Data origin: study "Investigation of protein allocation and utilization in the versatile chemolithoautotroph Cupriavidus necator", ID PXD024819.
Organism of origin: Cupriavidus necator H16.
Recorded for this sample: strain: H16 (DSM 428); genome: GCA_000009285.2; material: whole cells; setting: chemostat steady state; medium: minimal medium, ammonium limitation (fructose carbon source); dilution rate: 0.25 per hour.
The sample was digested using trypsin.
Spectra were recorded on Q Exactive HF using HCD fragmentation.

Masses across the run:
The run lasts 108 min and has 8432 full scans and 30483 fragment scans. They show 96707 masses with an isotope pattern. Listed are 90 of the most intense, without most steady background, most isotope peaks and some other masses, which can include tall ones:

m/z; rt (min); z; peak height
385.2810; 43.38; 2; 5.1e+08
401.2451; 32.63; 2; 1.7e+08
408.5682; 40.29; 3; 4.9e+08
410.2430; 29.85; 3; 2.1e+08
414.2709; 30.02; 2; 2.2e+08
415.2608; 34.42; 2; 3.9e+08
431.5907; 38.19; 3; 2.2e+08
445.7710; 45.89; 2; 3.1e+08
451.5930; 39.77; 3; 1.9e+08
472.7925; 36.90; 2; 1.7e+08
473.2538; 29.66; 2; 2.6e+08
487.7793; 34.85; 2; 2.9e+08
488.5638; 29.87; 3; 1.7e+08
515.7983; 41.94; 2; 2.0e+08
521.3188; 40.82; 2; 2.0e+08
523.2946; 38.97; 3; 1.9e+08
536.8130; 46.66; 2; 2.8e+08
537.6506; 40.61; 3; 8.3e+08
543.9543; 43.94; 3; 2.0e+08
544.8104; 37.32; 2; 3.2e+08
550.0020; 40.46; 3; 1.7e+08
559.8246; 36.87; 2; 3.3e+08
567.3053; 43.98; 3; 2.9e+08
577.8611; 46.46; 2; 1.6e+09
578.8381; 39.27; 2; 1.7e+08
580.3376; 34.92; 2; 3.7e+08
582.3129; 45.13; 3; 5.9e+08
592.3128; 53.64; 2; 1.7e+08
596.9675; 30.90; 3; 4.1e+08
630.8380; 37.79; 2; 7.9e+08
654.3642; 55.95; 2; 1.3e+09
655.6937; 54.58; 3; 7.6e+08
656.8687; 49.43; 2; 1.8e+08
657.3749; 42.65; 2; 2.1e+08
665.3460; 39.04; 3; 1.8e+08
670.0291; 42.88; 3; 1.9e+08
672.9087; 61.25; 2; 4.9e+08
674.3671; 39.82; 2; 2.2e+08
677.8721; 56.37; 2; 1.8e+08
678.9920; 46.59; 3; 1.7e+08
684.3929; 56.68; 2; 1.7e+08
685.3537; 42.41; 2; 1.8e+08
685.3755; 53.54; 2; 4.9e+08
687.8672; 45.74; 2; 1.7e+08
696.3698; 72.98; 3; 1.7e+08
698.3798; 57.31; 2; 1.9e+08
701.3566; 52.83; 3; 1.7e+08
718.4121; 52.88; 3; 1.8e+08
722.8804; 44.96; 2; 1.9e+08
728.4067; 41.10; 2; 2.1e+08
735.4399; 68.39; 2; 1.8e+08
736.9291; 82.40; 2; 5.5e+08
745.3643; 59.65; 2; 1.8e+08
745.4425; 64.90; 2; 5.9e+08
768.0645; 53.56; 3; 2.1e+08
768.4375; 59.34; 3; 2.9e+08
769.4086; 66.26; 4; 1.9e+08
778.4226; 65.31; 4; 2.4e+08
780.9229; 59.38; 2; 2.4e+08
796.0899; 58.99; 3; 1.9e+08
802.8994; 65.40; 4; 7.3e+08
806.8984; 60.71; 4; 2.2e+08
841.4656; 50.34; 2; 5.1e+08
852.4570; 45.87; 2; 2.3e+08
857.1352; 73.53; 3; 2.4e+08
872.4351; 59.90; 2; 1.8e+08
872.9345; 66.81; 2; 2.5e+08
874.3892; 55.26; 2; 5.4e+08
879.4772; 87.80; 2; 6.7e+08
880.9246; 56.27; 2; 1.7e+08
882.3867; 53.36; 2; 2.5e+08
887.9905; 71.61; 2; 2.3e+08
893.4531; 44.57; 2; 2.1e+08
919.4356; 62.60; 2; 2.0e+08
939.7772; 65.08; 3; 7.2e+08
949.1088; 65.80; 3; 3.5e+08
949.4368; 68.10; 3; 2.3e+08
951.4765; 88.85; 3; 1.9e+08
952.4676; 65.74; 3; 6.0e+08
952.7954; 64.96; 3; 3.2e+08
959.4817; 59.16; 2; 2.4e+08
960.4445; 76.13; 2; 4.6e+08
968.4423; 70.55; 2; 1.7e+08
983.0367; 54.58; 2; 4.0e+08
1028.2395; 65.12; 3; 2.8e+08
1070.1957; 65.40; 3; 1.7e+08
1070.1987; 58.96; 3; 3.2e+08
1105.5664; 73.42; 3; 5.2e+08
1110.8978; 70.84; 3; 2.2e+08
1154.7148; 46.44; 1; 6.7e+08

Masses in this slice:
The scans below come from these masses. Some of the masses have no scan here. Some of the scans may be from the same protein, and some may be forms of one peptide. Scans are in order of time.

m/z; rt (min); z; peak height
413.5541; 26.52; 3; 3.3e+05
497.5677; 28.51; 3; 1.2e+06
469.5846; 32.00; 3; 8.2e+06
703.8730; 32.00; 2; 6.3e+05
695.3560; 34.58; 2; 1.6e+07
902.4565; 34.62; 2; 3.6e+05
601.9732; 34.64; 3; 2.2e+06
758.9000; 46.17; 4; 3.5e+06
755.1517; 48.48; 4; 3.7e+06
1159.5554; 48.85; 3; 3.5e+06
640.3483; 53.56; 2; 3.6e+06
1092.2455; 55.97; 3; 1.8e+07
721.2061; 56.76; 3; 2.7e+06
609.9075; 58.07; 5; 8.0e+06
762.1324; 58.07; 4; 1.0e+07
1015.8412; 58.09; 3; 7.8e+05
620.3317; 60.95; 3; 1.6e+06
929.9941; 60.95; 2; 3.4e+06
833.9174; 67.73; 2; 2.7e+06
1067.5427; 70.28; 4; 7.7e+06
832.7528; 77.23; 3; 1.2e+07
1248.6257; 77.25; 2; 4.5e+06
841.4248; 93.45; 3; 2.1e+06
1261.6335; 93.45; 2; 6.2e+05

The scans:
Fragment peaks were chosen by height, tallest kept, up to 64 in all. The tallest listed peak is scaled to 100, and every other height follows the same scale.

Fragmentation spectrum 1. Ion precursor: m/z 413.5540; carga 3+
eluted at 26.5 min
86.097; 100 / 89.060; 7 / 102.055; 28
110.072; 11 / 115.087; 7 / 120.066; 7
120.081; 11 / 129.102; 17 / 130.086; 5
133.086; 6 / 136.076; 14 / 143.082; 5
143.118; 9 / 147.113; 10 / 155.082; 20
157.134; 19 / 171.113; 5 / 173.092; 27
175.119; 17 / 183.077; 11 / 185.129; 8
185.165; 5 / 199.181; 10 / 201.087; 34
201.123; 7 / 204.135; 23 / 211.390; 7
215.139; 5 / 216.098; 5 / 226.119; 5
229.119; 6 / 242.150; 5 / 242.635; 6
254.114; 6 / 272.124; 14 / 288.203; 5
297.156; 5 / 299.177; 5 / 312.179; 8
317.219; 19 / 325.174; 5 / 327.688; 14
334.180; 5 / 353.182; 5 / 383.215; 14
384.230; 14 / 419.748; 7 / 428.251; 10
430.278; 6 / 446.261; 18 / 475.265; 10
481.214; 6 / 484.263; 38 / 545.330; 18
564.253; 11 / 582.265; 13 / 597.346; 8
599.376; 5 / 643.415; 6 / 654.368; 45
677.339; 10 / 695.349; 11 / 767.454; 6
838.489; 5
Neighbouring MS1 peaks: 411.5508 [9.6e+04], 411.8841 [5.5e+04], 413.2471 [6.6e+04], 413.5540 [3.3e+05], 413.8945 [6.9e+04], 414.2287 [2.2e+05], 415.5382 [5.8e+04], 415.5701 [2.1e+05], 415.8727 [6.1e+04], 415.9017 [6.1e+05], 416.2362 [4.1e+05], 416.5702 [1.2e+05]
Annotated peaks: {"86.10": "imm(L/I)", "102.06": "a1", "110.07": "imm(H)", "115.09": "internal AA-CO", "143.08": "internal AA", "143.12": "internal LG-CO", "157.13": "internal AL-CO", "171.11": "internal LG", "173.09": "a2", "175.12": "y1", "183.08": "b2-H2O", "185.13": "internal AL", "201.09": "b2", "215.14": "internal LT", "242.15": "internal ALG", "242.64": "y4²⁺", "254.11": "b3-H2O", "272.12": "b3", "299.18": "y5²⁺", "312.18": "y2", "327.69": "y6²⁺", "383.22": "y3", "384.23": "y7²⁺", "419.75": "y8²⁺", "475.27": "y9-H2O²⁺", "484.26": "y4", "597.35": "y5", "654.37": "y6", "767.45": "y7", "838.49": "y8"}
Proposed sequence: EAAEALGLTAHR [0.99]
Protein: Acetyl-coenzyme A carboxylase carboxyl transferase subunit alpha (accA, Q0KCA7)

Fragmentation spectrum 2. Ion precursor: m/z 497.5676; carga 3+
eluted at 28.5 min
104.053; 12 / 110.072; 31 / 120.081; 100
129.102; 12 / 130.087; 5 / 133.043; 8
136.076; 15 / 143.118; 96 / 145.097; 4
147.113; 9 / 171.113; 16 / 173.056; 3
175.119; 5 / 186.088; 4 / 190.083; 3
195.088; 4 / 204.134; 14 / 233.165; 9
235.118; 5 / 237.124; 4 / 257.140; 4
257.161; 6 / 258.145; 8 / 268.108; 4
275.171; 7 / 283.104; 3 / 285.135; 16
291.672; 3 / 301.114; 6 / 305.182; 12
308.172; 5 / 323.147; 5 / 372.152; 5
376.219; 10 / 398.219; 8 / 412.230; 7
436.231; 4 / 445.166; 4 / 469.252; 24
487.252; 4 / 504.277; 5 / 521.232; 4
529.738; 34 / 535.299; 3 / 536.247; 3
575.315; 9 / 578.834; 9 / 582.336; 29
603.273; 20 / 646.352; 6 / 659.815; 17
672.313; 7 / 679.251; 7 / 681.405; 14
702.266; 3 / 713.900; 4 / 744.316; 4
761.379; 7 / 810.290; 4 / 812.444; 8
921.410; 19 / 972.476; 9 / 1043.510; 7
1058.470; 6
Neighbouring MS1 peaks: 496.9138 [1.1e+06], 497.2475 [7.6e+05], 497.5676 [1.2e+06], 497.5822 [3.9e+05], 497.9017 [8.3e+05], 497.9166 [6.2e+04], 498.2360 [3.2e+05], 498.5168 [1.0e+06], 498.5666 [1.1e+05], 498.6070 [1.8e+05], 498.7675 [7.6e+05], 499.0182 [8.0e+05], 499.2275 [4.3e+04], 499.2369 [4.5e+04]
Annotated peaks: {"104.05": "imm(M)", "110.07": "imm(H)", "120.08": "imm(F)", "129.10": "y1-H2O", "130.09": "y1-NH3", "133.04": "imm(C(cam))", "143.12": "internal IG-CO", "147.11": "y1", "171.11": "internal IG", "173.06": "internal N[Deamidated]G", "186.09": "internal GQ", "195.09": "internal GH", "257.16": "y2-H2O", "258.15": "y2-NH3", "275.17": "y2", "291.67": "y5²⁺", "301.11": "internal N[Deamidated]GQ", "308.17": "internal IGH", "323.15": "internal GHQ", "372.15": "internal N[Deamidated]GQA", "412.23": "y3", "436.23": "internal IGHQ", "469.25": "y4", "582.34": "y5", "672.31": "y12²⁺", "679.25": "b6", "681.41": "y6", "810.29": "b7", "812.44": "y7", "972.48": "y8", "1043.51": "y9"}
Proposed sequence: FN[Deamidated]GQAC[Carbamidomethyl]MVIGHQK [0.98]
Protein: Acetyl-coenzyme A carboxylase carboxyl transferase subunit alpha (accA, Q0KCA7)

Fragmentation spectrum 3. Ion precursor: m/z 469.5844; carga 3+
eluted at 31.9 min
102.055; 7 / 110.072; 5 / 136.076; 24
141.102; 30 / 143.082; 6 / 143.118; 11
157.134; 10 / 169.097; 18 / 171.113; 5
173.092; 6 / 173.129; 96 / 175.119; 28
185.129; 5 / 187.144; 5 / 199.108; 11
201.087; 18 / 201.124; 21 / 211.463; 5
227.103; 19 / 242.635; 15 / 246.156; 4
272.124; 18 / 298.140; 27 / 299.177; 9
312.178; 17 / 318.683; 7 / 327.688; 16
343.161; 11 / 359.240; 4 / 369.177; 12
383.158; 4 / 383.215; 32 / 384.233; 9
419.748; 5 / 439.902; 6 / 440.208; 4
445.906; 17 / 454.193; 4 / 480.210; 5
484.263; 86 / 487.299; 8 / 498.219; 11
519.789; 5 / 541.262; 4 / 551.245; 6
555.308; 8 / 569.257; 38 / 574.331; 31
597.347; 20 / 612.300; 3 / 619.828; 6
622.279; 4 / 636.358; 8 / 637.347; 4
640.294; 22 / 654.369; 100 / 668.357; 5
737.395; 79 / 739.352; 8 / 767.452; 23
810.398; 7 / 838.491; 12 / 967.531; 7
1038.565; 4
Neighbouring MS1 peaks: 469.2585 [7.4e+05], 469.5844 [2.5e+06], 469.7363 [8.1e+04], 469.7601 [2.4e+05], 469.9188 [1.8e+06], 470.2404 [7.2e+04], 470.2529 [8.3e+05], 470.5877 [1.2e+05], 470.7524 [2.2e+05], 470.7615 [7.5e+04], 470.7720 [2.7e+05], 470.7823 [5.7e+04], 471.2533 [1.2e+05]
Compared with scan 1, this peptide measures about 168.09 Da heavier. Shared peaks include that scan's y5, y5²⁺, y6, y6²⁺, y7, y7²⁺, y8 and y8²⁺. Moved by the same mass: that scan's b2 to 369.18 (b4 here).
Annotated peaks: {"102.06": "imm(E)", "110.07": "imm(H)", "141.10": "a2", "143.08": "internal AA", "143.12": "internal LG-CO", "157.13": "internal AL-CO", "169.10": "b2", "171.11": "internal LG", "173.09": "internal TA", "175.12": "y1", "185.13": "internal AL", "199.11": "internal PE-CO", "201.09": "internal EA", "227.10": "internal PE", "242.64": "y4²⁺", "272.12": "internal EAA", "298.14": "b3", "299.18": "y5²⁺", "312.18": "y2", "318.68": "y6-H2O²⁺", "327.69": "y6²⁺", "343.16": "internal AAEA", "369.18": "b4", "383.22": "y3", "384.23": "y7²⁺", "419.75": "y8²⁺", "445.91": "y13³⁺", "484.26": "y4", "498.22": "internal PEAAE", "519.79": "y10²⁺", "541.26": "a6", "551.25": "b6-H2O", "555.31": "y11²⁺", "569.26": "b6", "597.35": "y5", "612.30": "a7", "619.83": "y12²⁺", "622.28": "b7-H2O", "636.36": "y6-H2O", "637.35": "y6-NH3", "640.29": "b7", "654.37": "y6", "668.36": "y13²⁺", "767.45": "y7", "810.40": "b9", "838.49": "y8", "967.53": "y9", "1038.57": "y10"}
Proposed sequence: APEAAEALGLTAHR [0.99]
Protein: Acetyl-coenzyme A carboxylase carboxyl transferase subunit alpha (accA, Q0KCA7)
Apparently also in the isolation window: SIYSQLAR [z=2] - b2 201.12, y2 246.16, y3 359.24, y4 487.30, y5 574.33, y6 737.40

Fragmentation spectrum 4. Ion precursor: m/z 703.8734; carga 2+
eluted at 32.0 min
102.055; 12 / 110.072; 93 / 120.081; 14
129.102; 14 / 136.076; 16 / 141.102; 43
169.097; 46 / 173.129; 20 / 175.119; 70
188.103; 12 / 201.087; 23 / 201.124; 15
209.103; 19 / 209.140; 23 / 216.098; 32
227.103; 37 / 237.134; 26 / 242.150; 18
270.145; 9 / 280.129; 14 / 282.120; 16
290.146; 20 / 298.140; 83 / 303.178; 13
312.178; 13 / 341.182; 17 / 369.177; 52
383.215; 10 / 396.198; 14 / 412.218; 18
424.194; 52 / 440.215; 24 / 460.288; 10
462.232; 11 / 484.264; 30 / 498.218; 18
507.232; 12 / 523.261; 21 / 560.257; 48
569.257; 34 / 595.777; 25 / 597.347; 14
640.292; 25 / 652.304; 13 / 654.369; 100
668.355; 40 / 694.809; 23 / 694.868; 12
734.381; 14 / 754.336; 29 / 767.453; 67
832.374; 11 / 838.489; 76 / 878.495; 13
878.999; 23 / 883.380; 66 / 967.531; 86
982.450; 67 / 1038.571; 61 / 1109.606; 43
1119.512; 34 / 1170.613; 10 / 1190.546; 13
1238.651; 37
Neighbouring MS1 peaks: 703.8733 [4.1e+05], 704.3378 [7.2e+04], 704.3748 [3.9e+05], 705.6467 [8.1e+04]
The same neutral mass as scan 3, at another charge and at about the same time. Shared peaks include that scan's y4, y5, y6, y7, y8, y9, y10 and y13²⁺.
Annotated peaks: {"102.06": "imm(E)", "110.07": "imm(H)", "141.10": "a2", "169.10": "b2", "175.12": "y1", "201.09": "internal EA", "209.10": "internal AH", "227.10": "internal PE", "242.15": "internal ALG", "270.15": "a3", "280.13": "b3-H2O", "298.14": "b3", "312.18": "y2", "341.18": "a4", "369.18": "b4", "383.22": "y3", "412.22": "a5", "440.22": "b5", "484.26": "y4", "498.22": "internal PEAAE", "569.26": "b6", "597.35": "y5", "640.29": "b7", "654.37": "y6", "668.36": "y13²⁺", "694.87": "p-H2O²⁺", "767.45": "y7", "838.49": "y8", "967.53": "y9", "1038.57": "y10", "1109.61": "y11", "1238.65": "y12"}
Proposed sequence: APEAAEALGLTAHR [0.99]
Protein: Acetyl-coenzyme A carboxylase carboxyl transferase subunit alpha (accA, Q0KCA7)

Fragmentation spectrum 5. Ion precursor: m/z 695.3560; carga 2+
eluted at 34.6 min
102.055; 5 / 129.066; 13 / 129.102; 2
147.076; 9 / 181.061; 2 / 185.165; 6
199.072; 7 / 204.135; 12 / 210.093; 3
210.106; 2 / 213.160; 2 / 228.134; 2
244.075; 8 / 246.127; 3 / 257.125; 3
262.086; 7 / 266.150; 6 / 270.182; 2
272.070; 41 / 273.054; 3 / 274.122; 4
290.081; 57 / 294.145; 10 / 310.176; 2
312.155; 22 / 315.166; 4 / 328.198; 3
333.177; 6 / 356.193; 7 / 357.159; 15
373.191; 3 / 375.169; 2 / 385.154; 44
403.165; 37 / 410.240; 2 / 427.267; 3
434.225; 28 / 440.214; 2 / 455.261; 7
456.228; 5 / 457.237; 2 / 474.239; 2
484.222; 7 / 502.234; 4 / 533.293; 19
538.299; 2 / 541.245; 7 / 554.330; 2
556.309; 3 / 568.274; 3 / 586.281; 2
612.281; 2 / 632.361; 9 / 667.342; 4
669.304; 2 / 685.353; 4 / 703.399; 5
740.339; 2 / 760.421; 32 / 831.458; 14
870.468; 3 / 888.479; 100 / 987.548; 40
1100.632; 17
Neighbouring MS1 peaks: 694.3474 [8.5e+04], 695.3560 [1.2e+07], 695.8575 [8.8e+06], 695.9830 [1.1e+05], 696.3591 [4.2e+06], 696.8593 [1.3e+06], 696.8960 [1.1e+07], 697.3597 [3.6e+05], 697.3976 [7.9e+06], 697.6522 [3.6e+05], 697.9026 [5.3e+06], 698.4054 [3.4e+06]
Annotated peaks: {"102.06": "a1", "129.07": "internal GA", "129.10": "y1-H2O", "185.17": "internal LV-CO", "204.14": "y2", "213.16": "internal LV", "228.13": "internal VGA", "246.13": "internal C[Carbamidomethyl]L-CO", "257.13": "internal GAGA", "262.09": "a2", "270.18": "internal LVG", "272.07": "b2-H2O", "274.12": "internal C[Carbamidomethyl]L", "290.08": "b2", "315.17": "y3-H2O", "333.18": "y3", "373.19": "internal C[Carbamidomethyl]LV", "375.17": "a3", "385.15": "b3-H2O", "403.17": "b3", "434.23": "y4", "474.24": "a4", "484.22": "b4-H2O", "502.23": "b4", "533.29": "y5", "541.25": "b5-H2O", "612.28": "b6-H2O", "632.36": "y6", "669.30": "b7-H2O", "703.40": "y7", "740.34": "b8-H2O", "760.42": "y8", "831.46": "y9", "870.47": "y10-H2O", "888.48": "y10", "987.55": "y11", "1100.63": "y12"}
Proposed sequence: EC[Carbamidomethyl]LVGAGAVVTEGK [0.99]
Protein: Carbonic anhydrase / acetyltransferase (H16_A1192, Q0KCD8)

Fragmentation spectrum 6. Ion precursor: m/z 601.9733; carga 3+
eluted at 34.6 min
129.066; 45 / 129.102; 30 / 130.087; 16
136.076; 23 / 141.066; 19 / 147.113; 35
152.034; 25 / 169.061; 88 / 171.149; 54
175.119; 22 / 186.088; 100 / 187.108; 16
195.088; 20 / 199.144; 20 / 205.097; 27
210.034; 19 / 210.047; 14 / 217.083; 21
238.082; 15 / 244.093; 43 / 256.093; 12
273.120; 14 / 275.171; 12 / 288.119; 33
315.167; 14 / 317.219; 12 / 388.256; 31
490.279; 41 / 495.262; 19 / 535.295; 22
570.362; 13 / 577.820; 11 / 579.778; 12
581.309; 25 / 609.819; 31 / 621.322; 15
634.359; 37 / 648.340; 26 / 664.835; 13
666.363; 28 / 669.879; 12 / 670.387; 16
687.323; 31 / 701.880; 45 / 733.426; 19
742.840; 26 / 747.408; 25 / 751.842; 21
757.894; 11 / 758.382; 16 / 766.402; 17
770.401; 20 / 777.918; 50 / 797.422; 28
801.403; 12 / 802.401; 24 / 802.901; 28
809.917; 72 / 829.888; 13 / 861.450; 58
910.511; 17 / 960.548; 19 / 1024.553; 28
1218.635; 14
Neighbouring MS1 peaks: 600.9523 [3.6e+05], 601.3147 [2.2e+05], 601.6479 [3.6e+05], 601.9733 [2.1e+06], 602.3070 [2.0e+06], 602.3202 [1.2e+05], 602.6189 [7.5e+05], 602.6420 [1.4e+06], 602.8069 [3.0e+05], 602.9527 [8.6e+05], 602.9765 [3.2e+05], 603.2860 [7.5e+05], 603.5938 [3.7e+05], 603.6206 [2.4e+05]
Annotated peaks: {"129.10": "y1-H2O", "130.09": "y1-NH3", "136.08": "imm(Y)", "147.11": "y1", "169.06": "b2-NH3", "186.09": "b2", "195.09": "internal GH", "217.08": "internal SE", "256.09": "b3-NH3", "273.12": "b3", "288.12": "internal SEA", "317.22": "y3", "388.26": "y4", "535.30": "y5", "570.36": "y6-CH4SO", "577.82": "y11-CH4SO²⁺", "581.31": "y10²⁺", "609.82": "y11²⁺", "634.36": "y6", "666.36": "y12²⁺", "669.88": "y13-CH4SO²⁺", "670.39": "y13-CH4SO²⁺+i", "701.88": "y13²⁺", "733.43": "y7-CH4SO", "757.89": "y14-NH3²⁺", "766.40": "y14²⁺", "777.92": "y15-CH4SO²⁺", "797.42": "y7", "801.40": "y15-NH3²⁺", "809.92": "y15²⁺", "910.51": "y8", "960.55": "y9-CH4SO", "1024.55": "y9", "1218.64": "y11"}
Proposed sequence: GQSEAIGHNLYVM[Oxidation]AGLK [0.99]
Protein: Acetyl-coenzyme A carboxylase carboxyl transferase subunit alpha (accA, Q0KCA7)
Apparently also in the isolation window: GADVNVC[Carbamidomethyl]VLEK [z=2] - b2 129.07, b3 244.09, y5 648.34, y6 747.41, y7 861.45

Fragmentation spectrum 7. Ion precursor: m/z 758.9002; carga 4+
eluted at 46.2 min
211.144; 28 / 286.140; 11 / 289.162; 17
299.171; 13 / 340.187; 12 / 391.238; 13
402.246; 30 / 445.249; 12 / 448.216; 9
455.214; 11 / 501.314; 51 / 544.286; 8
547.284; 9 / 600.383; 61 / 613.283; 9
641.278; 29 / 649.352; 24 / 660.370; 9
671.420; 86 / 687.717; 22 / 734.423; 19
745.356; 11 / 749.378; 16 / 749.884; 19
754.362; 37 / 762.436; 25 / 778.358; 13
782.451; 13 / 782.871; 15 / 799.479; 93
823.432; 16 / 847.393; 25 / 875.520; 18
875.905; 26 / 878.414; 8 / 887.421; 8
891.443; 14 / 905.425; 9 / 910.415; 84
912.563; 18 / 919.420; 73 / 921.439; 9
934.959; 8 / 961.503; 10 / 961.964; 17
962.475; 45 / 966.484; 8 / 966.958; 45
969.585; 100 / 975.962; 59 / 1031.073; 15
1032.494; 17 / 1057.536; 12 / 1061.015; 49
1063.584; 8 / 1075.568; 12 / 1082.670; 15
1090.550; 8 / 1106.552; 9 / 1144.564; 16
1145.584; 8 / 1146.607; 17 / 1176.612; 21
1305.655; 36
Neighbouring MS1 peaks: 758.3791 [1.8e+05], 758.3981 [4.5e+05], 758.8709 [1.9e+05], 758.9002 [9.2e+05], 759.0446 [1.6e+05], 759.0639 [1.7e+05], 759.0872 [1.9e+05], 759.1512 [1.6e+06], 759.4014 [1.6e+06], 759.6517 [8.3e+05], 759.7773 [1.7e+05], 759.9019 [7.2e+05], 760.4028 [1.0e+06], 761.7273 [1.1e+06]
Annotated peaks: {"286.14": "internal VGE", "289.16": "y2", "299.17": "internal GIQ", "402.25": "y3", "501.31": "y4", "600.38": "y5", "613.28": "b18³⁺", "671.42": "y6", "745.36": "b14-H2O²⁺", "754.36": "b14²⁺", "782.45": "y7-NH3", "782.87": "b15²⁺", "799.48": "y7", "847.39": "b16²⁺", "875.91": "b17²⁺", "910.42": "b18-H2O²⁺", "912.56": "y8", "919.42": "b18²⁺", "966.96": "b19-H2O²⁺", "969.59": "y9", "975.96": "b19²⁺", "1061.02": "b21²⁺", "1082.67": "y10", "1090.55": "b10"}
Proposed sequence: VSIGHQAM[Oxidation]LHGC[Carbamidomethyl]TVGEGSLIGIQAVVLNR [0.99]
Protein: Carbonic anhydrase / acetyltransferase (H16_A1192, Q0KCD8)

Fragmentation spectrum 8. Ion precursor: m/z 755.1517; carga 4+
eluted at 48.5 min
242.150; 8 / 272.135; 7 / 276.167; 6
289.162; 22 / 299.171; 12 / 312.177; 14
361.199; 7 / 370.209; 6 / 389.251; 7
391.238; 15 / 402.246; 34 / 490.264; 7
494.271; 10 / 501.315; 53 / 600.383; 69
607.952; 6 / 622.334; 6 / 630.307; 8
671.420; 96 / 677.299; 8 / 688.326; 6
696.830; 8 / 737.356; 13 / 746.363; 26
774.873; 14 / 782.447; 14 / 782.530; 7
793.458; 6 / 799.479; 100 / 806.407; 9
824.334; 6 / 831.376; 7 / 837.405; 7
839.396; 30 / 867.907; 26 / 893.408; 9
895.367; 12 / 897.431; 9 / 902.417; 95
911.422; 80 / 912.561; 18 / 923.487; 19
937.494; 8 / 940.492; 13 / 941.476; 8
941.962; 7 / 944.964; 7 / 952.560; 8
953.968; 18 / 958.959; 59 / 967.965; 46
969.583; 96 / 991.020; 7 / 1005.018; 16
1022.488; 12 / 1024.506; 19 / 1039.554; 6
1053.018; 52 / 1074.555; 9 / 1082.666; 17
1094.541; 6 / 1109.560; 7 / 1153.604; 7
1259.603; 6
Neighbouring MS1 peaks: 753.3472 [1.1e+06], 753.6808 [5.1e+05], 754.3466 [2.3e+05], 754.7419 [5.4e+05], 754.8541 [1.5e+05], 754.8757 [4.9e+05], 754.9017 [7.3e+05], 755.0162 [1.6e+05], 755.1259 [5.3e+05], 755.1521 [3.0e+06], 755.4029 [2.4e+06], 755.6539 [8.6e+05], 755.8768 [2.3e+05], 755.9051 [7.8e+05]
Annotated peaks: {"242.15": "internal IQ", "272.14": "y2-NH3", "289.16": "y2", "299.17": "internal GIQ", "370.21": "internal GIQA", "402.25": "y3", "494.27": "b5", "501.32": "y4", "600.38": "y5", "607.95": "b18³⁺", "622.33": "b6", "671.42": "y6", "696.83": "b13²⁺", "737.36": "b14-H2O²⁺", "746.36": "b14²⁺", "774.87": "b15²⁺", "782.45": "y7-NH3", "799.48": "y7", "806.41": "b24³⁺", "839.40": "b16²⁺", "867.91": "b17²⁺", "902.42": "b18-H2O²⁺", "911.42": "b18²⁺", "912.56": "y8", "937.49": "b9", "952.56": "y9-NH3", "958.96": "b19-H2O²⁺", "967.97": "b19²⁺", "969.58": "y9", "1024.51": "b20²⁺", "1053.02": "b21²⁺", "1074.56": "b10", "1082.67": "y10", "1109.56": "b22²⁺", "1153.60": "y22-H2O²⁺"}
Proposed sequence: VSIGHQAMLHGC[Carbamidomethyl]TVGEGSLIGIQAVVLNR picked at isotope +1 [0.99]
Protein: Carbonic anhydrase / acetyltransferase (H16_A1192, Q0KCD8)

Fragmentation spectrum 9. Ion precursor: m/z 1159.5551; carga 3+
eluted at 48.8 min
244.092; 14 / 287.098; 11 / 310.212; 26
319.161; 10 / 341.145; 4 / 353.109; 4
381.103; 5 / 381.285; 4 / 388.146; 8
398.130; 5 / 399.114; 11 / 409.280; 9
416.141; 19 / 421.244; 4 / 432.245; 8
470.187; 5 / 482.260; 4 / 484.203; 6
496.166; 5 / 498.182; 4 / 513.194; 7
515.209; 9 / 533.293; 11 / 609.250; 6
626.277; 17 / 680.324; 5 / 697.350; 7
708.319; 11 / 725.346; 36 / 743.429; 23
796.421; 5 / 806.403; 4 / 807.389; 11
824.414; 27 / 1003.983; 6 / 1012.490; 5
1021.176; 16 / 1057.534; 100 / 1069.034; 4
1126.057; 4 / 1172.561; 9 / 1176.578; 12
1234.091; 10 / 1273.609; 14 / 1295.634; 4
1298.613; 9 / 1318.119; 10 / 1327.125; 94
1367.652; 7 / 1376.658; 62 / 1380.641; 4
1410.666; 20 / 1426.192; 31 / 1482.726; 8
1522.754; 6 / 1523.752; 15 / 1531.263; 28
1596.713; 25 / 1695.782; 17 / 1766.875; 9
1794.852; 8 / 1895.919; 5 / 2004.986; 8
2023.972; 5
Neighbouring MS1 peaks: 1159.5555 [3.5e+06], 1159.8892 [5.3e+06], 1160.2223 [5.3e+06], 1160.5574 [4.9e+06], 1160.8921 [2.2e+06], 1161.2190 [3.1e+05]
Annotated peaks: {"244.09": "internal NE", "287.10": "b3", "310.21": "internal PIV", "319.16": "y3", "341.15": "internal NEP", "388.15": "a4", "398.13": "b4-H2O", "399.11": "b4-NH3", "409.28": "internal PIVV", "416.14": "b4", "432.25": "y4", "496.17": "b5-NH3", "513.19": "b5", "533.29": "y5", "609.25": "b6-NH3", "626.28": "b6", "697.35": "a7", "708.32": "b7-NH3", "725.35": "b7", "743.43": "y7", "796.42": "a8", "806.40": "b8-H2O", "807.39": "b8-NH3", "824.41": "b8", "1003.98": "y19-NH3²⁺", "1012.49": "y19²⁺", "1057.53": "y10", "1069.03": "y20²⁺", "1126.06": "y21²⁺", "1172.56": "y11", "1176.58": "y22²⁺", "1234.09": "y23²⁺", "1273.61": "y12", "1298.61": "y24²⁺", "1318.12": "y25-H2O²⁺", "1327.13": "y25²⁺", "1367.65": "y26-H2O²⁺", "1376.66": "y26²⁺", "1410.67": "y13", "1426.19": "y27²⁺", "1482.73": "y28²⁺", "1522.75": "y29-NH3²⁺", "1523.75": "y14", "1531.26": "y29²⁺", "1766.88": "y17", "1895.92": "y18", "2023.97": "y19"}
Proposed sequence: GDNEPIVVGEDTNIQEGSVLHTDPGC[Carbamidomethyl]PLTLGDK [0.99]
Protein: Carbonic anhydrase / acetyltransferase (H16_A1192, Q0KCD8)

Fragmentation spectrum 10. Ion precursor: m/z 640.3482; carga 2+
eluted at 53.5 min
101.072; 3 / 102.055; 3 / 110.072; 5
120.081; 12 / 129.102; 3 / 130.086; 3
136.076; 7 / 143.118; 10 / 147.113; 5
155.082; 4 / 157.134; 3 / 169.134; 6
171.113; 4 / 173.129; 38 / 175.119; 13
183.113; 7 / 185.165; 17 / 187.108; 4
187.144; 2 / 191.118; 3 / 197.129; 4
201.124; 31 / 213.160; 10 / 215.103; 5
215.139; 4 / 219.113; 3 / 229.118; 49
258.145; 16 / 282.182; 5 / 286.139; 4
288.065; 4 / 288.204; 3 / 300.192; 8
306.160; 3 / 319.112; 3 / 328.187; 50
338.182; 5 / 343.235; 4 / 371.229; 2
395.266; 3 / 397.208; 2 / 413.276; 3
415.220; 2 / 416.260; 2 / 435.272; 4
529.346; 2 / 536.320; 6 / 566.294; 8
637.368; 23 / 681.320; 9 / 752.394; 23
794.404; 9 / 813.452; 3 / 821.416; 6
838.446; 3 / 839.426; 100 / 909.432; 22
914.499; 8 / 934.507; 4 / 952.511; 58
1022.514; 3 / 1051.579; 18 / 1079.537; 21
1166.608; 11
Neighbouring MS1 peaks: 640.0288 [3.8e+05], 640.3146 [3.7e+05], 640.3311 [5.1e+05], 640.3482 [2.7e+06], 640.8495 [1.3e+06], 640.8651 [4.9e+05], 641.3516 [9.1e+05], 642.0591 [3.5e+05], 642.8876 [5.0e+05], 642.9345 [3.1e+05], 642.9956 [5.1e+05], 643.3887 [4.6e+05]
Annotated peaks: {"101.07": "imm(Q)", "102.06": "imm(E)", "110.07": "imm(H)", "175.12": "y1", "185.17": "a2", "213.16": "b2", "300.19": "a3", "328.19": "b3", "821.42": "b7", "839.43": "y6", "934.51": "y7-H2O", "952.51": "y7", "1166.61": "y9"}
Proposed sequence: LVDLNHERQR [0.98]
Protein: Replication restart protein PriA (priA, Q0K5N2)
Apparently also in the isolation window: SLGIDIDLDRY [z=2] - b2 201.12, b3 258.15, y2 338.18, b4 371.23, y4 566.29, y5 681.32, y6 794.40, y7 909.43, y8 1022.51, y9 1079.54

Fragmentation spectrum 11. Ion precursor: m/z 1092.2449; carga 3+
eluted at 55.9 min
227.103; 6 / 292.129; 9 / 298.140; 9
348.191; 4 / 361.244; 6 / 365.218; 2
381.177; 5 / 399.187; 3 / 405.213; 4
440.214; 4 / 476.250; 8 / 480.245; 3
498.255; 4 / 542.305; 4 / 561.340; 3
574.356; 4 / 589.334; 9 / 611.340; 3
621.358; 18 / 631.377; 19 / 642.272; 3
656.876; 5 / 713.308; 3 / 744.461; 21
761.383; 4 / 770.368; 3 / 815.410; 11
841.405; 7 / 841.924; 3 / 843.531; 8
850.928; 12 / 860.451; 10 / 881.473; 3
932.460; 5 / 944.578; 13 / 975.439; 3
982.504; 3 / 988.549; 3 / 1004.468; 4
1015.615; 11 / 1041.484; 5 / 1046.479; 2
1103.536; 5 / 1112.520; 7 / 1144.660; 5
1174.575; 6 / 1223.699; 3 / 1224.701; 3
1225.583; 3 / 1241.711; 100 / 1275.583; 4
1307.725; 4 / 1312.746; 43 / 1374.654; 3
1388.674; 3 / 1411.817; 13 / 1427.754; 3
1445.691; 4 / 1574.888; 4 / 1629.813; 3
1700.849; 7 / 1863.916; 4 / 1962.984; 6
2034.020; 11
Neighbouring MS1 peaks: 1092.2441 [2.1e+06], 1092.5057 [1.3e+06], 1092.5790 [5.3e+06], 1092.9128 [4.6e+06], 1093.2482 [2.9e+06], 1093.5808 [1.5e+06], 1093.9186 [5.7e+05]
Annotated peaks: {"227.10": "internal PE", "292.13": "internal YQ", "298.14": "internal APE", "348.19": "b3", "361.24": "y3", "399.19": "internal PEAT", "405.21": "internal LYQ", "440.21": "internal PNID", "476.25": "b4", "498.26": "internal PEATV", "561.34": "a5", "574.36": "y5", "589.33": "b5", "611.34": "internal PEATVI", "621.36": "y12²⁺", "631.38": "y6", "642.27": "internal PNIDSD", "744.46": "y7", "761.38": "b7", "815.41": "b15²⁺", "841.92": "b16-H2O²⁺", "843.53": "y8", "850.93": "b16²⁺", "860.45": "b8", "932.46": "b17²⁺", "944.58": "y9", "988.55": "b9", "1015.62": "y10", "1144.66": "y11", "1223.70": "y12-H2O", "1224.70": "y12-H2O+i", "1241.71": "y12", "1411.82": "y14", "1427.75": "b13", "1574.89": "y15", "1629.81": "b15", "1700.85": "b16", "1863.92": "b17", "1962.98": "b18", "2034.02": "b19"}
Proposed sequence: ALYQLGDVKPNIDSDAYVAPEATVIGNVTLK [0.99]
Protein: Carbonic anhydrase / acetyltransferase (H16_A1192, Q0KCD8)

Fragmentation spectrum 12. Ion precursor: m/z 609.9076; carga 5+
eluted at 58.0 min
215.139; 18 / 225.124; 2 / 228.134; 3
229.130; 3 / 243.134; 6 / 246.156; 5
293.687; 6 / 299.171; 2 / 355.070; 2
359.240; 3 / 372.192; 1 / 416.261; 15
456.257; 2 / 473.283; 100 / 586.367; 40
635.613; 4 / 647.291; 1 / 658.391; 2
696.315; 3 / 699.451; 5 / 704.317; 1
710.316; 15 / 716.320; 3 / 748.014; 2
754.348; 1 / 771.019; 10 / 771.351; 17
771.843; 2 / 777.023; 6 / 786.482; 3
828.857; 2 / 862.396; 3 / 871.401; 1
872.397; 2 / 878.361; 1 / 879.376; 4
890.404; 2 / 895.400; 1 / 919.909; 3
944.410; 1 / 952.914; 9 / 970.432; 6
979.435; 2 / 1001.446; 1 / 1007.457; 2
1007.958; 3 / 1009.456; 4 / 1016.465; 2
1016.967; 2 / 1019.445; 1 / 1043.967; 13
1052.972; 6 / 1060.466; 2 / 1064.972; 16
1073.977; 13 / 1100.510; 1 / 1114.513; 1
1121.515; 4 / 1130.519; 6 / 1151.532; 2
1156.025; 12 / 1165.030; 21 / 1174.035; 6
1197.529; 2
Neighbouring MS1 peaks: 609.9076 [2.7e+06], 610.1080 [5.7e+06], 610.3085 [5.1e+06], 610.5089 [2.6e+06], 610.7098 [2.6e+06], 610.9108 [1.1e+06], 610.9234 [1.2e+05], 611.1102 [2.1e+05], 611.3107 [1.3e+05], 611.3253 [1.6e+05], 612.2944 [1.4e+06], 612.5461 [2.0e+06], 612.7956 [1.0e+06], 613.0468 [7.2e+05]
Annotated peaks: {"215.14": "a2", "225.12": "b2-H2O", "228.13": "internal IGG", "229.13": "y2-NH3", "243.13": "b2", "246.16": "y2", "293.69": "y6²⁺", "299.17": "internal GGLA", "359.24": "y3", "372.19": "b3-H2O", "416.26": "y4", "456.26": "y5-NH3", "473.28": "y5", "586.37": "y6", "699.45": "y7", "716.32": "b18³⁺", "786.48": "y8", "872.40": "b7-H2O", "890.40": "b7", "1007.46": "b17-H2O²⁺", "1007.96": "b17-NH3²⁺", "1016.47": "b17²⁺", "1016.97": "b17²⁺+i", "1019.45": "b8", "1064.97": "b18-H2O²⁺", "1073.98": "b18²⁺", "1114.51": "b9-H2O", "1121.52": "b19-H2O²⁺", "1130.52": "b19²⁺", "1165.03": "b20-H2O²⁺", "1174.04": "b20²⁺"}
Proposed sequence: EIFTDFHELHGDRTFADDLSIIGGLAR [0.90]
Protein: Acetyl-coenzyme A carboxylase carboxyl transferase subunit alpha (accA, Q0KCA7)

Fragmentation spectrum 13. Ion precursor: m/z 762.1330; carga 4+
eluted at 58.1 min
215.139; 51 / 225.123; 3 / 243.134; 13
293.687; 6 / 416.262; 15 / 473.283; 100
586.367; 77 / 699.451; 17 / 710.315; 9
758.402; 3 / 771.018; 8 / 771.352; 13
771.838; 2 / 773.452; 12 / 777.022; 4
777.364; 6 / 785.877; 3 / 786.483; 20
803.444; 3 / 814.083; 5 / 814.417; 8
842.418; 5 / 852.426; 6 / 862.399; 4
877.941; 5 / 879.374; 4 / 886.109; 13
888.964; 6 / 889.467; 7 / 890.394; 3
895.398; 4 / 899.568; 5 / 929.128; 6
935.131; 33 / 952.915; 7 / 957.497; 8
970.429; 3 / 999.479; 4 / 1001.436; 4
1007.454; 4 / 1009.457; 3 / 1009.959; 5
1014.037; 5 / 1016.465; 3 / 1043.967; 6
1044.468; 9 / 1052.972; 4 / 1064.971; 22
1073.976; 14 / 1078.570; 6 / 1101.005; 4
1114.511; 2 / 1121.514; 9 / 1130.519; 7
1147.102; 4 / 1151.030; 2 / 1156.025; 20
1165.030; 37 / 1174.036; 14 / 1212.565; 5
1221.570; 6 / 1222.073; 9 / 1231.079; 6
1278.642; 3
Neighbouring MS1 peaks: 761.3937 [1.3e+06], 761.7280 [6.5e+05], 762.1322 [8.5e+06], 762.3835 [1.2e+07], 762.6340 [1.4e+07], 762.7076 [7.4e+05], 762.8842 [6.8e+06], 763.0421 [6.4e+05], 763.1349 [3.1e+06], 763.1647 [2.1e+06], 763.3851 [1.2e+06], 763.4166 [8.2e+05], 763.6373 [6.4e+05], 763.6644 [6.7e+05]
The same neutral mass as scan 12, at another charge and at about the same time. Shared peaks include scan 12's b19²⁺, b20²⁺, y4, y5, y6, y6²⁺, y7 and y8.
Annotated peaks: {"215.14": "a2", "225.12": "b2-H2O", "243.13": "b2", "293.69": "y6²⁺", "416.26": "y4", "473.28": "y5", "586.37": "y6", "699.45": "y7", "786.48": "y8", "814.08": "y22³⁺", "814.42": "y22³⁺+i", "852.43": "y23³⁺", "886.11": "y24³⁺", "888.96": "y17²⁺", "889.47": "y17²⁺+i", "899.57": "y9", "935.13": "y25³⁺", "957.50": "y18²⁺", "1001.44": "b8-H2O", "1007.45": "b17-H2O²⁺", "1014.04": "y19²⁺", "1016.47": "b17²⁺", "1064.97": "b18-H2O²⁺", "1073.98": "b18²⁺", "1114.51": "b9-H2O", "1121.51": "b19-H2O²⁺", "1130.52": "b19²⁺", "1165.03": "b20-H2O²⁺", "1174.04": "b20²⁺", "1221.57": "b21-H2O²⁺", "1222.07": "b21-NH3²⁺"}
Proposed sequence: EIFTDFHELHGDRTFADDLSIIGGLAR [0.99]
Protein: Acetyl-coenzyme A carboxylase carboxyl transferase subunit alpha (accA, Q0KCA7)

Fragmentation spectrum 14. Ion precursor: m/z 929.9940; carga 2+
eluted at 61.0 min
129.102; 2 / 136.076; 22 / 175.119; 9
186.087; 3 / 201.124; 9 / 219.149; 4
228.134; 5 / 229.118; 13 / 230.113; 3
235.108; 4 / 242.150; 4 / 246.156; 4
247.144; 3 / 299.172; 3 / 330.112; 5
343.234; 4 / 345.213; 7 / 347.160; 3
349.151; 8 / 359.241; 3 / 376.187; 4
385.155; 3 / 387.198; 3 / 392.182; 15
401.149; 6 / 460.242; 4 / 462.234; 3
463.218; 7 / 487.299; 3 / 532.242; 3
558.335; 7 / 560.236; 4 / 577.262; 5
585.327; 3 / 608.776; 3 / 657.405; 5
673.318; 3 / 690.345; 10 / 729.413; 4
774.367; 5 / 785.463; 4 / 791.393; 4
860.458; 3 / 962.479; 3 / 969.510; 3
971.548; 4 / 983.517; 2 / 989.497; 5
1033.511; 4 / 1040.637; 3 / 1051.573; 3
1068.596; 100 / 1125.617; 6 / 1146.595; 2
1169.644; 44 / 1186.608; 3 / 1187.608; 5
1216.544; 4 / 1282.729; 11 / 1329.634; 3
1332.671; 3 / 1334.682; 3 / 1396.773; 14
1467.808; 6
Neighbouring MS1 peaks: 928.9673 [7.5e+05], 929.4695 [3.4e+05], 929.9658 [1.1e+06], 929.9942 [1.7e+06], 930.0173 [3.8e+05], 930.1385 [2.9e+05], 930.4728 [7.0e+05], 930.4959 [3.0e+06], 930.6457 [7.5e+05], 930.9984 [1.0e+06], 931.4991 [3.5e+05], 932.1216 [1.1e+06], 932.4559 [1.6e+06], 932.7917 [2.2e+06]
Annotated peaks: {"136.08": "imm(Y)", "175.12": "y1", "186.09": "internal AN", "201.12": "a2", "228.13": "internal NL", "229.12": "b2", "235.11": "internal YA", "242.15": "internal QI", "246.16": "y2", "299.17": "internal ANL", "349.15": "internal YAN", "359.24": "y3", "392.18": "b3", "462.23": "internal IYAN", "463.22": "b4", "487.30": "y4", "558.34": "y5", "560.24": "b5-NH3", "577.26": "b5", "585.33": "y10²⁺", "657.41": "y6", "673.32": "b6-NH3", "690.35": "b6", "774.37": "b7-NH3", "785.46": "y7", "791.39": "b7", "971.55": "y8", "1051.57": "y9-NH3", "1068.60": "y9", "1169.64": "y10", "1282.73": "y11", "1396.77": "y12", "1467.81": "y13"}
Proposed sequence: DIYANLTPWQVAQIAR [0.99]
Protein: Acetyl-coenzyme A carboxylase carboxyl transferase subunit alpha (accA, Q0KCA7)

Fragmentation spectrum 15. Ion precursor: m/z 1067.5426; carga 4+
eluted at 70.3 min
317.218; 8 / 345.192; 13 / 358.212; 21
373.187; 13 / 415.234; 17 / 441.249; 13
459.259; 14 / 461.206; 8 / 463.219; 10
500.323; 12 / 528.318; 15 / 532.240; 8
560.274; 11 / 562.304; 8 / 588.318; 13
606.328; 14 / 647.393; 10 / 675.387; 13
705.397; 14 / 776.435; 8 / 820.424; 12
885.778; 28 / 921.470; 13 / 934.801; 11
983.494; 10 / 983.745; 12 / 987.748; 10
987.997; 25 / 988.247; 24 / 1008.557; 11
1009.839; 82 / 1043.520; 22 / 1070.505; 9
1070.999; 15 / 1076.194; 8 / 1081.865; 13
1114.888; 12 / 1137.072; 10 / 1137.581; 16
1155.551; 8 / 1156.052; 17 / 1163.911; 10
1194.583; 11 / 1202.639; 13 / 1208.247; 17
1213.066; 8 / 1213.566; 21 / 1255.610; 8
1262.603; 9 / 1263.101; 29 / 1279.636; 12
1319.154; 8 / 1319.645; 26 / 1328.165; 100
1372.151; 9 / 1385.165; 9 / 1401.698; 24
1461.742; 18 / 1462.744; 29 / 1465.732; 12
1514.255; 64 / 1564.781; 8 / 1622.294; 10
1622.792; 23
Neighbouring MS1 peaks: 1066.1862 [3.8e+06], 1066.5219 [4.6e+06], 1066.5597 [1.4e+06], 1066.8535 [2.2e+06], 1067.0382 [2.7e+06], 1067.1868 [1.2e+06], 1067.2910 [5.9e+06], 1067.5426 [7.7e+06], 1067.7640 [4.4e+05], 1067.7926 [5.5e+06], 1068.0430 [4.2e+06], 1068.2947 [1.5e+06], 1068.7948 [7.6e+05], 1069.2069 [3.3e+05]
Annotated peaks: {"317.22": "y3", "358.21": "internal PIF", "373.19": "internal PGAF", "415.23": "b4", "459.26": "internal PIFT", "463.22": "internal TFVD", "500.32": "a5", "528.32": "b5", "606.33": "internal PIFTF", "647.39": "a6", "675.39": "b6", "705.40": "internal PIFTFV", "776.44": "b7", "885.78": "y25³⁺", "934.80": "y26³⁺", "987.75": "y37⁴⁺", "988.00": "y37⁴⁺+i", "988.25": "y37⁴⁺+2i", "1008.56": "y9", "1009.84": "y29³⁺", "1043.52": "y30³⁺", "1081.87": "y31³⁺", "1114.89": "y32³⁺", "1137.07": "y21²⁺", "1137.58": "y21²⁺+i", "1163.91": "y33³⁺", "1194.58": "y22²⁺", "1202.64": "y11", "1279.64": "y24²⁺", "1319.15": "y25-H2O²⁺", "1319.65": "y25-NH3²⁺", "1328.17": "y25²⁺", "1401.70": "y26²⁺", "1465.73": "y28²⁺", "1514.26": "y29²⁺", "1564.78": "y30²⁺", "1622.29": "y31²⁺", "1622.79": "y31²⁺+i"}
Proposed sequence: FGLPIFTFVDTPGAFPGIDAEERGQSEAIGHNLYVMAGLK picked at isotope +2 [0.90]
Protein: Acetyl-coenzyme A carboxylase carboxyl transferase subunit alpha (accA, Q0KCA7)

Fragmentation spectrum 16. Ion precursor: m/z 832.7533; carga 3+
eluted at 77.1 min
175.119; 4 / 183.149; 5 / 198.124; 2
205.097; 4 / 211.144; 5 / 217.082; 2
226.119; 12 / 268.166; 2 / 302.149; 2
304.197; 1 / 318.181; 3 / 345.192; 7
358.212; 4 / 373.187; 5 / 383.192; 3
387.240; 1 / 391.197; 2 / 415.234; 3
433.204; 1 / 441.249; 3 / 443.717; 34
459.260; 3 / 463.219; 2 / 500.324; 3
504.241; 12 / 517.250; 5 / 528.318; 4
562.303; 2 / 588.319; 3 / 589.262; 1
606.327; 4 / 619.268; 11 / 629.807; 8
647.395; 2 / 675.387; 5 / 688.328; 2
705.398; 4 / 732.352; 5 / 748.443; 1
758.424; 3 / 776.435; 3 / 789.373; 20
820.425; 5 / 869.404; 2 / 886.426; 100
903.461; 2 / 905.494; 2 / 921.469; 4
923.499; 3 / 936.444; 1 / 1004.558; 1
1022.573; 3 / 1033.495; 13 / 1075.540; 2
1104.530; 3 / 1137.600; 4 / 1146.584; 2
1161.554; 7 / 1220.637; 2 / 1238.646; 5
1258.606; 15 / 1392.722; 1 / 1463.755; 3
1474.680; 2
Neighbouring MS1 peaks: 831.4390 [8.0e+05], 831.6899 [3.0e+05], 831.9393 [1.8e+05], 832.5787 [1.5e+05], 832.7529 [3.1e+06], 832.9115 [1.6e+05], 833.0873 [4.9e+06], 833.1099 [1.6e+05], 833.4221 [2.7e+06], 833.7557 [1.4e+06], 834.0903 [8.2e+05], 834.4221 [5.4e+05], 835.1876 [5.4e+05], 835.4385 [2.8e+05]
Annotated peaks: {"175.12": "y1", "183.15": "internal LP-CO", "205.10": "b2", "211.14": "internal LP", "217.08": "internal DT", "226.12": "internal PGA", "268.17": "internal GLP", "302.15": "internal FPG", "318.18": "b3", "358.21": "internal PIF", "373.19": "internal PGAF", "383.19": "internal PGID", "387.24": "a4", "415.23": "b4", "433.20": "y3", "443.72": "y8²⁺", "459.26": "internal PIFT", "463.22": "internal TFVD", "500.32": "a5", "504.24": "y4", "517.25": "y9²⁺", "528.32": "b5", "606.33": "internal PIFTF", "619.27": "y5", "629.81": "y12²⁺", "647.40": "a6", "675.39": "b6", "705.40": "internal PIFTFV", "732.35": "y6", "748.44": "a7", "758.42": "b7-H2O", "776.44": "b7", "789.37": "y7", "869.40": "y8-NH3", "886.43": "y8", "905.49": "b8-H2O", "923.50": "b8", "1004.56": "b9-H2O", "1022.57": "b9", "1033.50": "y9", "1104.53": "y10", "1137.60": "b10", "1146.58": "y21²⁺", "1161.55": "y11", "1220.64": "b11-H2O", "1238.65": "b11", "1258.61": "y12", "1392.72": "b13", "1463.76": "b14", "1474.68": "y14"}
Proposed sequence: FGLPIFTFVDTPGAFPGIDAEER [0.99]
Protein: Acetyl-coenzyme A carboxylase carboxyl transferase subunit alpha (accA, Q0KCA7)

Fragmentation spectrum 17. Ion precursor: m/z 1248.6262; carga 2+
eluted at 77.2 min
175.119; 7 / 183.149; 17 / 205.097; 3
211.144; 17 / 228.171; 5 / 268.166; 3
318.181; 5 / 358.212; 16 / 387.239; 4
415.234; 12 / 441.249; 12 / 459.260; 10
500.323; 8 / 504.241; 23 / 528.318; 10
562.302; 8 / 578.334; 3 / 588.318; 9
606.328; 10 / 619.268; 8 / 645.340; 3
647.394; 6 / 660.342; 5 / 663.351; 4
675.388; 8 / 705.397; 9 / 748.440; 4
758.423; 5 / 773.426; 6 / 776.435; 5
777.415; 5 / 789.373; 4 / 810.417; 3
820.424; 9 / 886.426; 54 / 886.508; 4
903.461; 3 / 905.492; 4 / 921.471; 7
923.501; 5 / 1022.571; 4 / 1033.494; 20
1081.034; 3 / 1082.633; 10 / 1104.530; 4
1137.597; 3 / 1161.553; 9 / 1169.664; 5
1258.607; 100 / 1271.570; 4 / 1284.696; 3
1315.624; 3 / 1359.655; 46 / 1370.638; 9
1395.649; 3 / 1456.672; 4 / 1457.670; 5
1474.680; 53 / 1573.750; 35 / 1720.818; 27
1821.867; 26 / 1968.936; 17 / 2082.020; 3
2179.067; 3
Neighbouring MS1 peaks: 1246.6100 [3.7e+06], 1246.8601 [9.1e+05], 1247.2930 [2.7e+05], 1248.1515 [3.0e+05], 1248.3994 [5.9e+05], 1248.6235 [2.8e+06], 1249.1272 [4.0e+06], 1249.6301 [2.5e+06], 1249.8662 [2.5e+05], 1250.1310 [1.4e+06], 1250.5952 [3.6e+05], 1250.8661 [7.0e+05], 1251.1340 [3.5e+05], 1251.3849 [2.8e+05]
Same neutral mass as scan 16, at another charge and at about the same time. Recurring here: scan 16's y5, y7, y8, y9, y10, y11, y12 and y14.
Annotated peaks: {"175.12": "y1", "183.15": "internal LP-CO", "205.10": "b2", "211.14": "internal LP", "268.17": "internal GLP", "318.18": "b3", "358.21": "internal PIF", "387.24": "a4", "415.23": "b4", "459.26": "internal PIFT", "500.32": "a5", "504.24": "y4", "528.32": "b5", "606.33": "internal PIFTF", "619.27": "y5", "647.39": "a6", "675.39": "b6", "705.40": "internal PIFTFV", "748.44": "a7", "758.42": "b7-H2O", "776.44": "b7", "789.37": "y7", "886.43": "y8", "905.49": "b8-H2O", "923.50": "b8", "1022.57": "b9", "1033.49": "y9", "1081.03": "y20-H2O²⁺", "1104.53": "y10", "1137.60": "b10", "1161.55": "y11", "1258.61": "y12", "1359.66": "y13", "1456.67": "y14-H2O", "1457.67": "y14-H2O+i", "1474.68": "y14", "1573.75": "y15", "1720.82": "y16", "1821.87": "y17", "1968.94": "y18", "2082.02": "y19", "2179.07": "y20"}
Proposed sequence: FGLPIFTFVDTPGAFPGIDAEER [0.99]
Protein: Acetyl-coenzyme A carboxylase carboxyl transferase subunit alpha (accA, Q0KCA7)

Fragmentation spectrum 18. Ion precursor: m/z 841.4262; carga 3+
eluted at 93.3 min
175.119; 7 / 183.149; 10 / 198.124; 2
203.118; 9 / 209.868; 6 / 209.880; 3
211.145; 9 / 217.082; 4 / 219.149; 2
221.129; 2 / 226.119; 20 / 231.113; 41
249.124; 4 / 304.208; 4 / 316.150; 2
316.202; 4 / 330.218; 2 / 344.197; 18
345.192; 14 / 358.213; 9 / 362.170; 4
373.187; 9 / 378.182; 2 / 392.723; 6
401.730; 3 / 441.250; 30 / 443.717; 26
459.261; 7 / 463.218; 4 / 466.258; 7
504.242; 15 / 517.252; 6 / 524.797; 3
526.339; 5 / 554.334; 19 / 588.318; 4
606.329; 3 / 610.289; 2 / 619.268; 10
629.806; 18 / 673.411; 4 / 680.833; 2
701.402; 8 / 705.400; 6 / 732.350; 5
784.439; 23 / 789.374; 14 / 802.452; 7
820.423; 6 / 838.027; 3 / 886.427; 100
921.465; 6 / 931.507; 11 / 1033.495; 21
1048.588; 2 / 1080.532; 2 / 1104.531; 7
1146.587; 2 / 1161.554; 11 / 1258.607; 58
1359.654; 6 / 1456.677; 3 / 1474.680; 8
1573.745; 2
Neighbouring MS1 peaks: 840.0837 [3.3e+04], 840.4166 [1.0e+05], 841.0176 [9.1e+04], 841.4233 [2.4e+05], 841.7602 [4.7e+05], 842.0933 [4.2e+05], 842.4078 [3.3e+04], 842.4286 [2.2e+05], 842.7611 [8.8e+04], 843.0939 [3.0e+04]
Against scan 16, this peptide measures about 26.02 Da heavier. The peaks in common include scan 16's y9, y9²⁺, y10, y11, y12, y12²⁺, y14 and y21²⁺. Shifted by that mass: that scan's b2 to 231.11, b3 to 344.20, b4 to 441.25, b5 to 554.33, b6 to 701.40.
Annotated peaks: {"175.12": "y1", "183.15": "internal LP-CO", "203.12": "a2", "211.15": "internal LP", "217.08": "internal DT", "221.13": "internal FT-CO", "226.12": "internal PGA", "231.11": "b2", "249.12": "internal FT", "316.15": "internal VDT", "316.20": "a3", "344.20": "b3", "358.21": "internal PIF", "362.17": "internal FVD", "373.19": "internal PGAF", "441.25": "b4", "443.72": "y8²⁺", "459.26": "internal PIFT", "463.22": "internal TFVD", "504.24": "y4", "517.25": "y9²⁺", "526.34": "a5", "554.33": "b5", "606.33": "internal PIFTF", "619.27": "y5", "629.81": "y12²⁺", "673.41": "a6", "701.40": "b6", "705.40": "internal PIFTFV", "732.35": "y6", "784.44": "b7-H2O", "789.37": "y7", "802.45": "b7", "886.43": "y8", "931.51": "b8-H2O", "1033.50": "y9", "1048.59": "b9", "1104.53": "y10", "1146.59": "y21²⁺", "1161.55": "y11", "1258.61": "y12", "1359.65": "y13", "1456.68": "y14-H2O", "1474.68": "y14", "1573.75": "y15"}
Proposed sequence: [Delta:H(2)C(2)]-FGLPIFTFVDTPGAFPGIDAEER [0.90]
Protein: Acetyl-coenzyme A carboxylase carboxyl transferase subunit alpha (accA, Q0KCA7)

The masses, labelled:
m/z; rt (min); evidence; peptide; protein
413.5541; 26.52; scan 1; EAAEALGLTAHR; accA
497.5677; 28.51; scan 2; FN[Deamidated]GQAC[Carbamidomethyl]MVIGHQK; accA
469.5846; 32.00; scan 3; APEAAEALGLTAHR; accA
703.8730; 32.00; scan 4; APEAAEALGLTAHR; accA
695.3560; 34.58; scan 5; EC[Carbamidomethyl]LVGAGAVVTEGK; Carbonic anhydrase / acetyltransferase (Q0KCD8)
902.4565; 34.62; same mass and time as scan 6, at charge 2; GQSEAIGHNLYVM[Oxidation]AGLK; accA
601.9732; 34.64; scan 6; GQSEAIGHNLYVM[Oxidation]AGLK; accA
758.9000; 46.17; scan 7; VSIGHQAM[Oxidation]LHGC[Carbamidomethyl]TVGEGSLIGIQAVVLNR; Carbonic anhydrase / acetyltransferase (Q0KCD8)
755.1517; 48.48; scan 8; VSIGHQAMLHGC[Carbamidomethyl]TVGEGSLIGIQAVVLNR picked at isotope +1; Carbonic anhydrase / acetyltransferase (Q0KCD8)
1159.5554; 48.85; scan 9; GDNEPIVVGEDTNIQEGSVLHTDPGC[Carbamidomethyl]PLTLGDK; Carbonic anhydrase / acetyltransferase (Q0KCD8)
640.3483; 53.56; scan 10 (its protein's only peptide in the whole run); LVDLNHERQR; priA (rests on one peptide)
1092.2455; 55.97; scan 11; ALYQLGDVKPNIDSDAYVAPEATVIGNVTLK; Carbonic anhydrase / acetyltransferase (Q0KCD8)
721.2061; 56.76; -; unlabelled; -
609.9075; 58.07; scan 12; EIFTDFHELHGDRTFADDLSIIGGLAR; accA
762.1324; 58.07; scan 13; EIFTDFHELHGDRTFADDLSIIGGLAR; accA
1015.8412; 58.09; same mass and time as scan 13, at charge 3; EIFTDFHELHGDRTFADDLSIIGGLAR; accA
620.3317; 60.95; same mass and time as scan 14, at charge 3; DIYANLTPWQVAQIAR; accA
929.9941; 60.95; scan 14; DIYANLTPWQVAQIAR; accA
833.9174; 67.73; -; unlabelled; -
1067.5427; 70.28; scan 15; FGLPIFTFVDTPGAFPGIDAEERGQSEAIGHNLYVMAGLK picked at isotope +2; accA
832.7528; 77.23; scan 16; FGLPIFTFVDTPGAFPGIDAEER; accA
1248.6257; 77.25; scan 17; FGLPIFTFVDTPGAFPGIDAEER; accA
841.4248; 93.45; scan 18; [Delta:H(2)C(2)]-FGLPIFTFVDTPGAFPGIDAEER; accA
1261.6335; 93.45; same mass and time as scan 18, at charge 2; [Delta:H(2)C(2)]-FGLPIFTFVDTPGAFPGIDAEER; accA

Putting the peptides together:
- Scans 1, 2, 3, 4, 6, 12, 13, 14, 15, 16, 17 and 18: 8 peptides of Acetyl-coenzyme A carboxylase carboxyl transferase subunit alpha (accA, Q0KCA7). These scans cover residues 50-65, 78-117, 150-189 and 241-254 of its 323 residues.
- Scans 5, 7, 8, 9 and 11: 4 peptides of Carbonic anhydrase / acetyltransferase (H16_A1192, Q0KCD8). These scans cover residues 2-32, 45-106 and 112-125 of its 174 residues.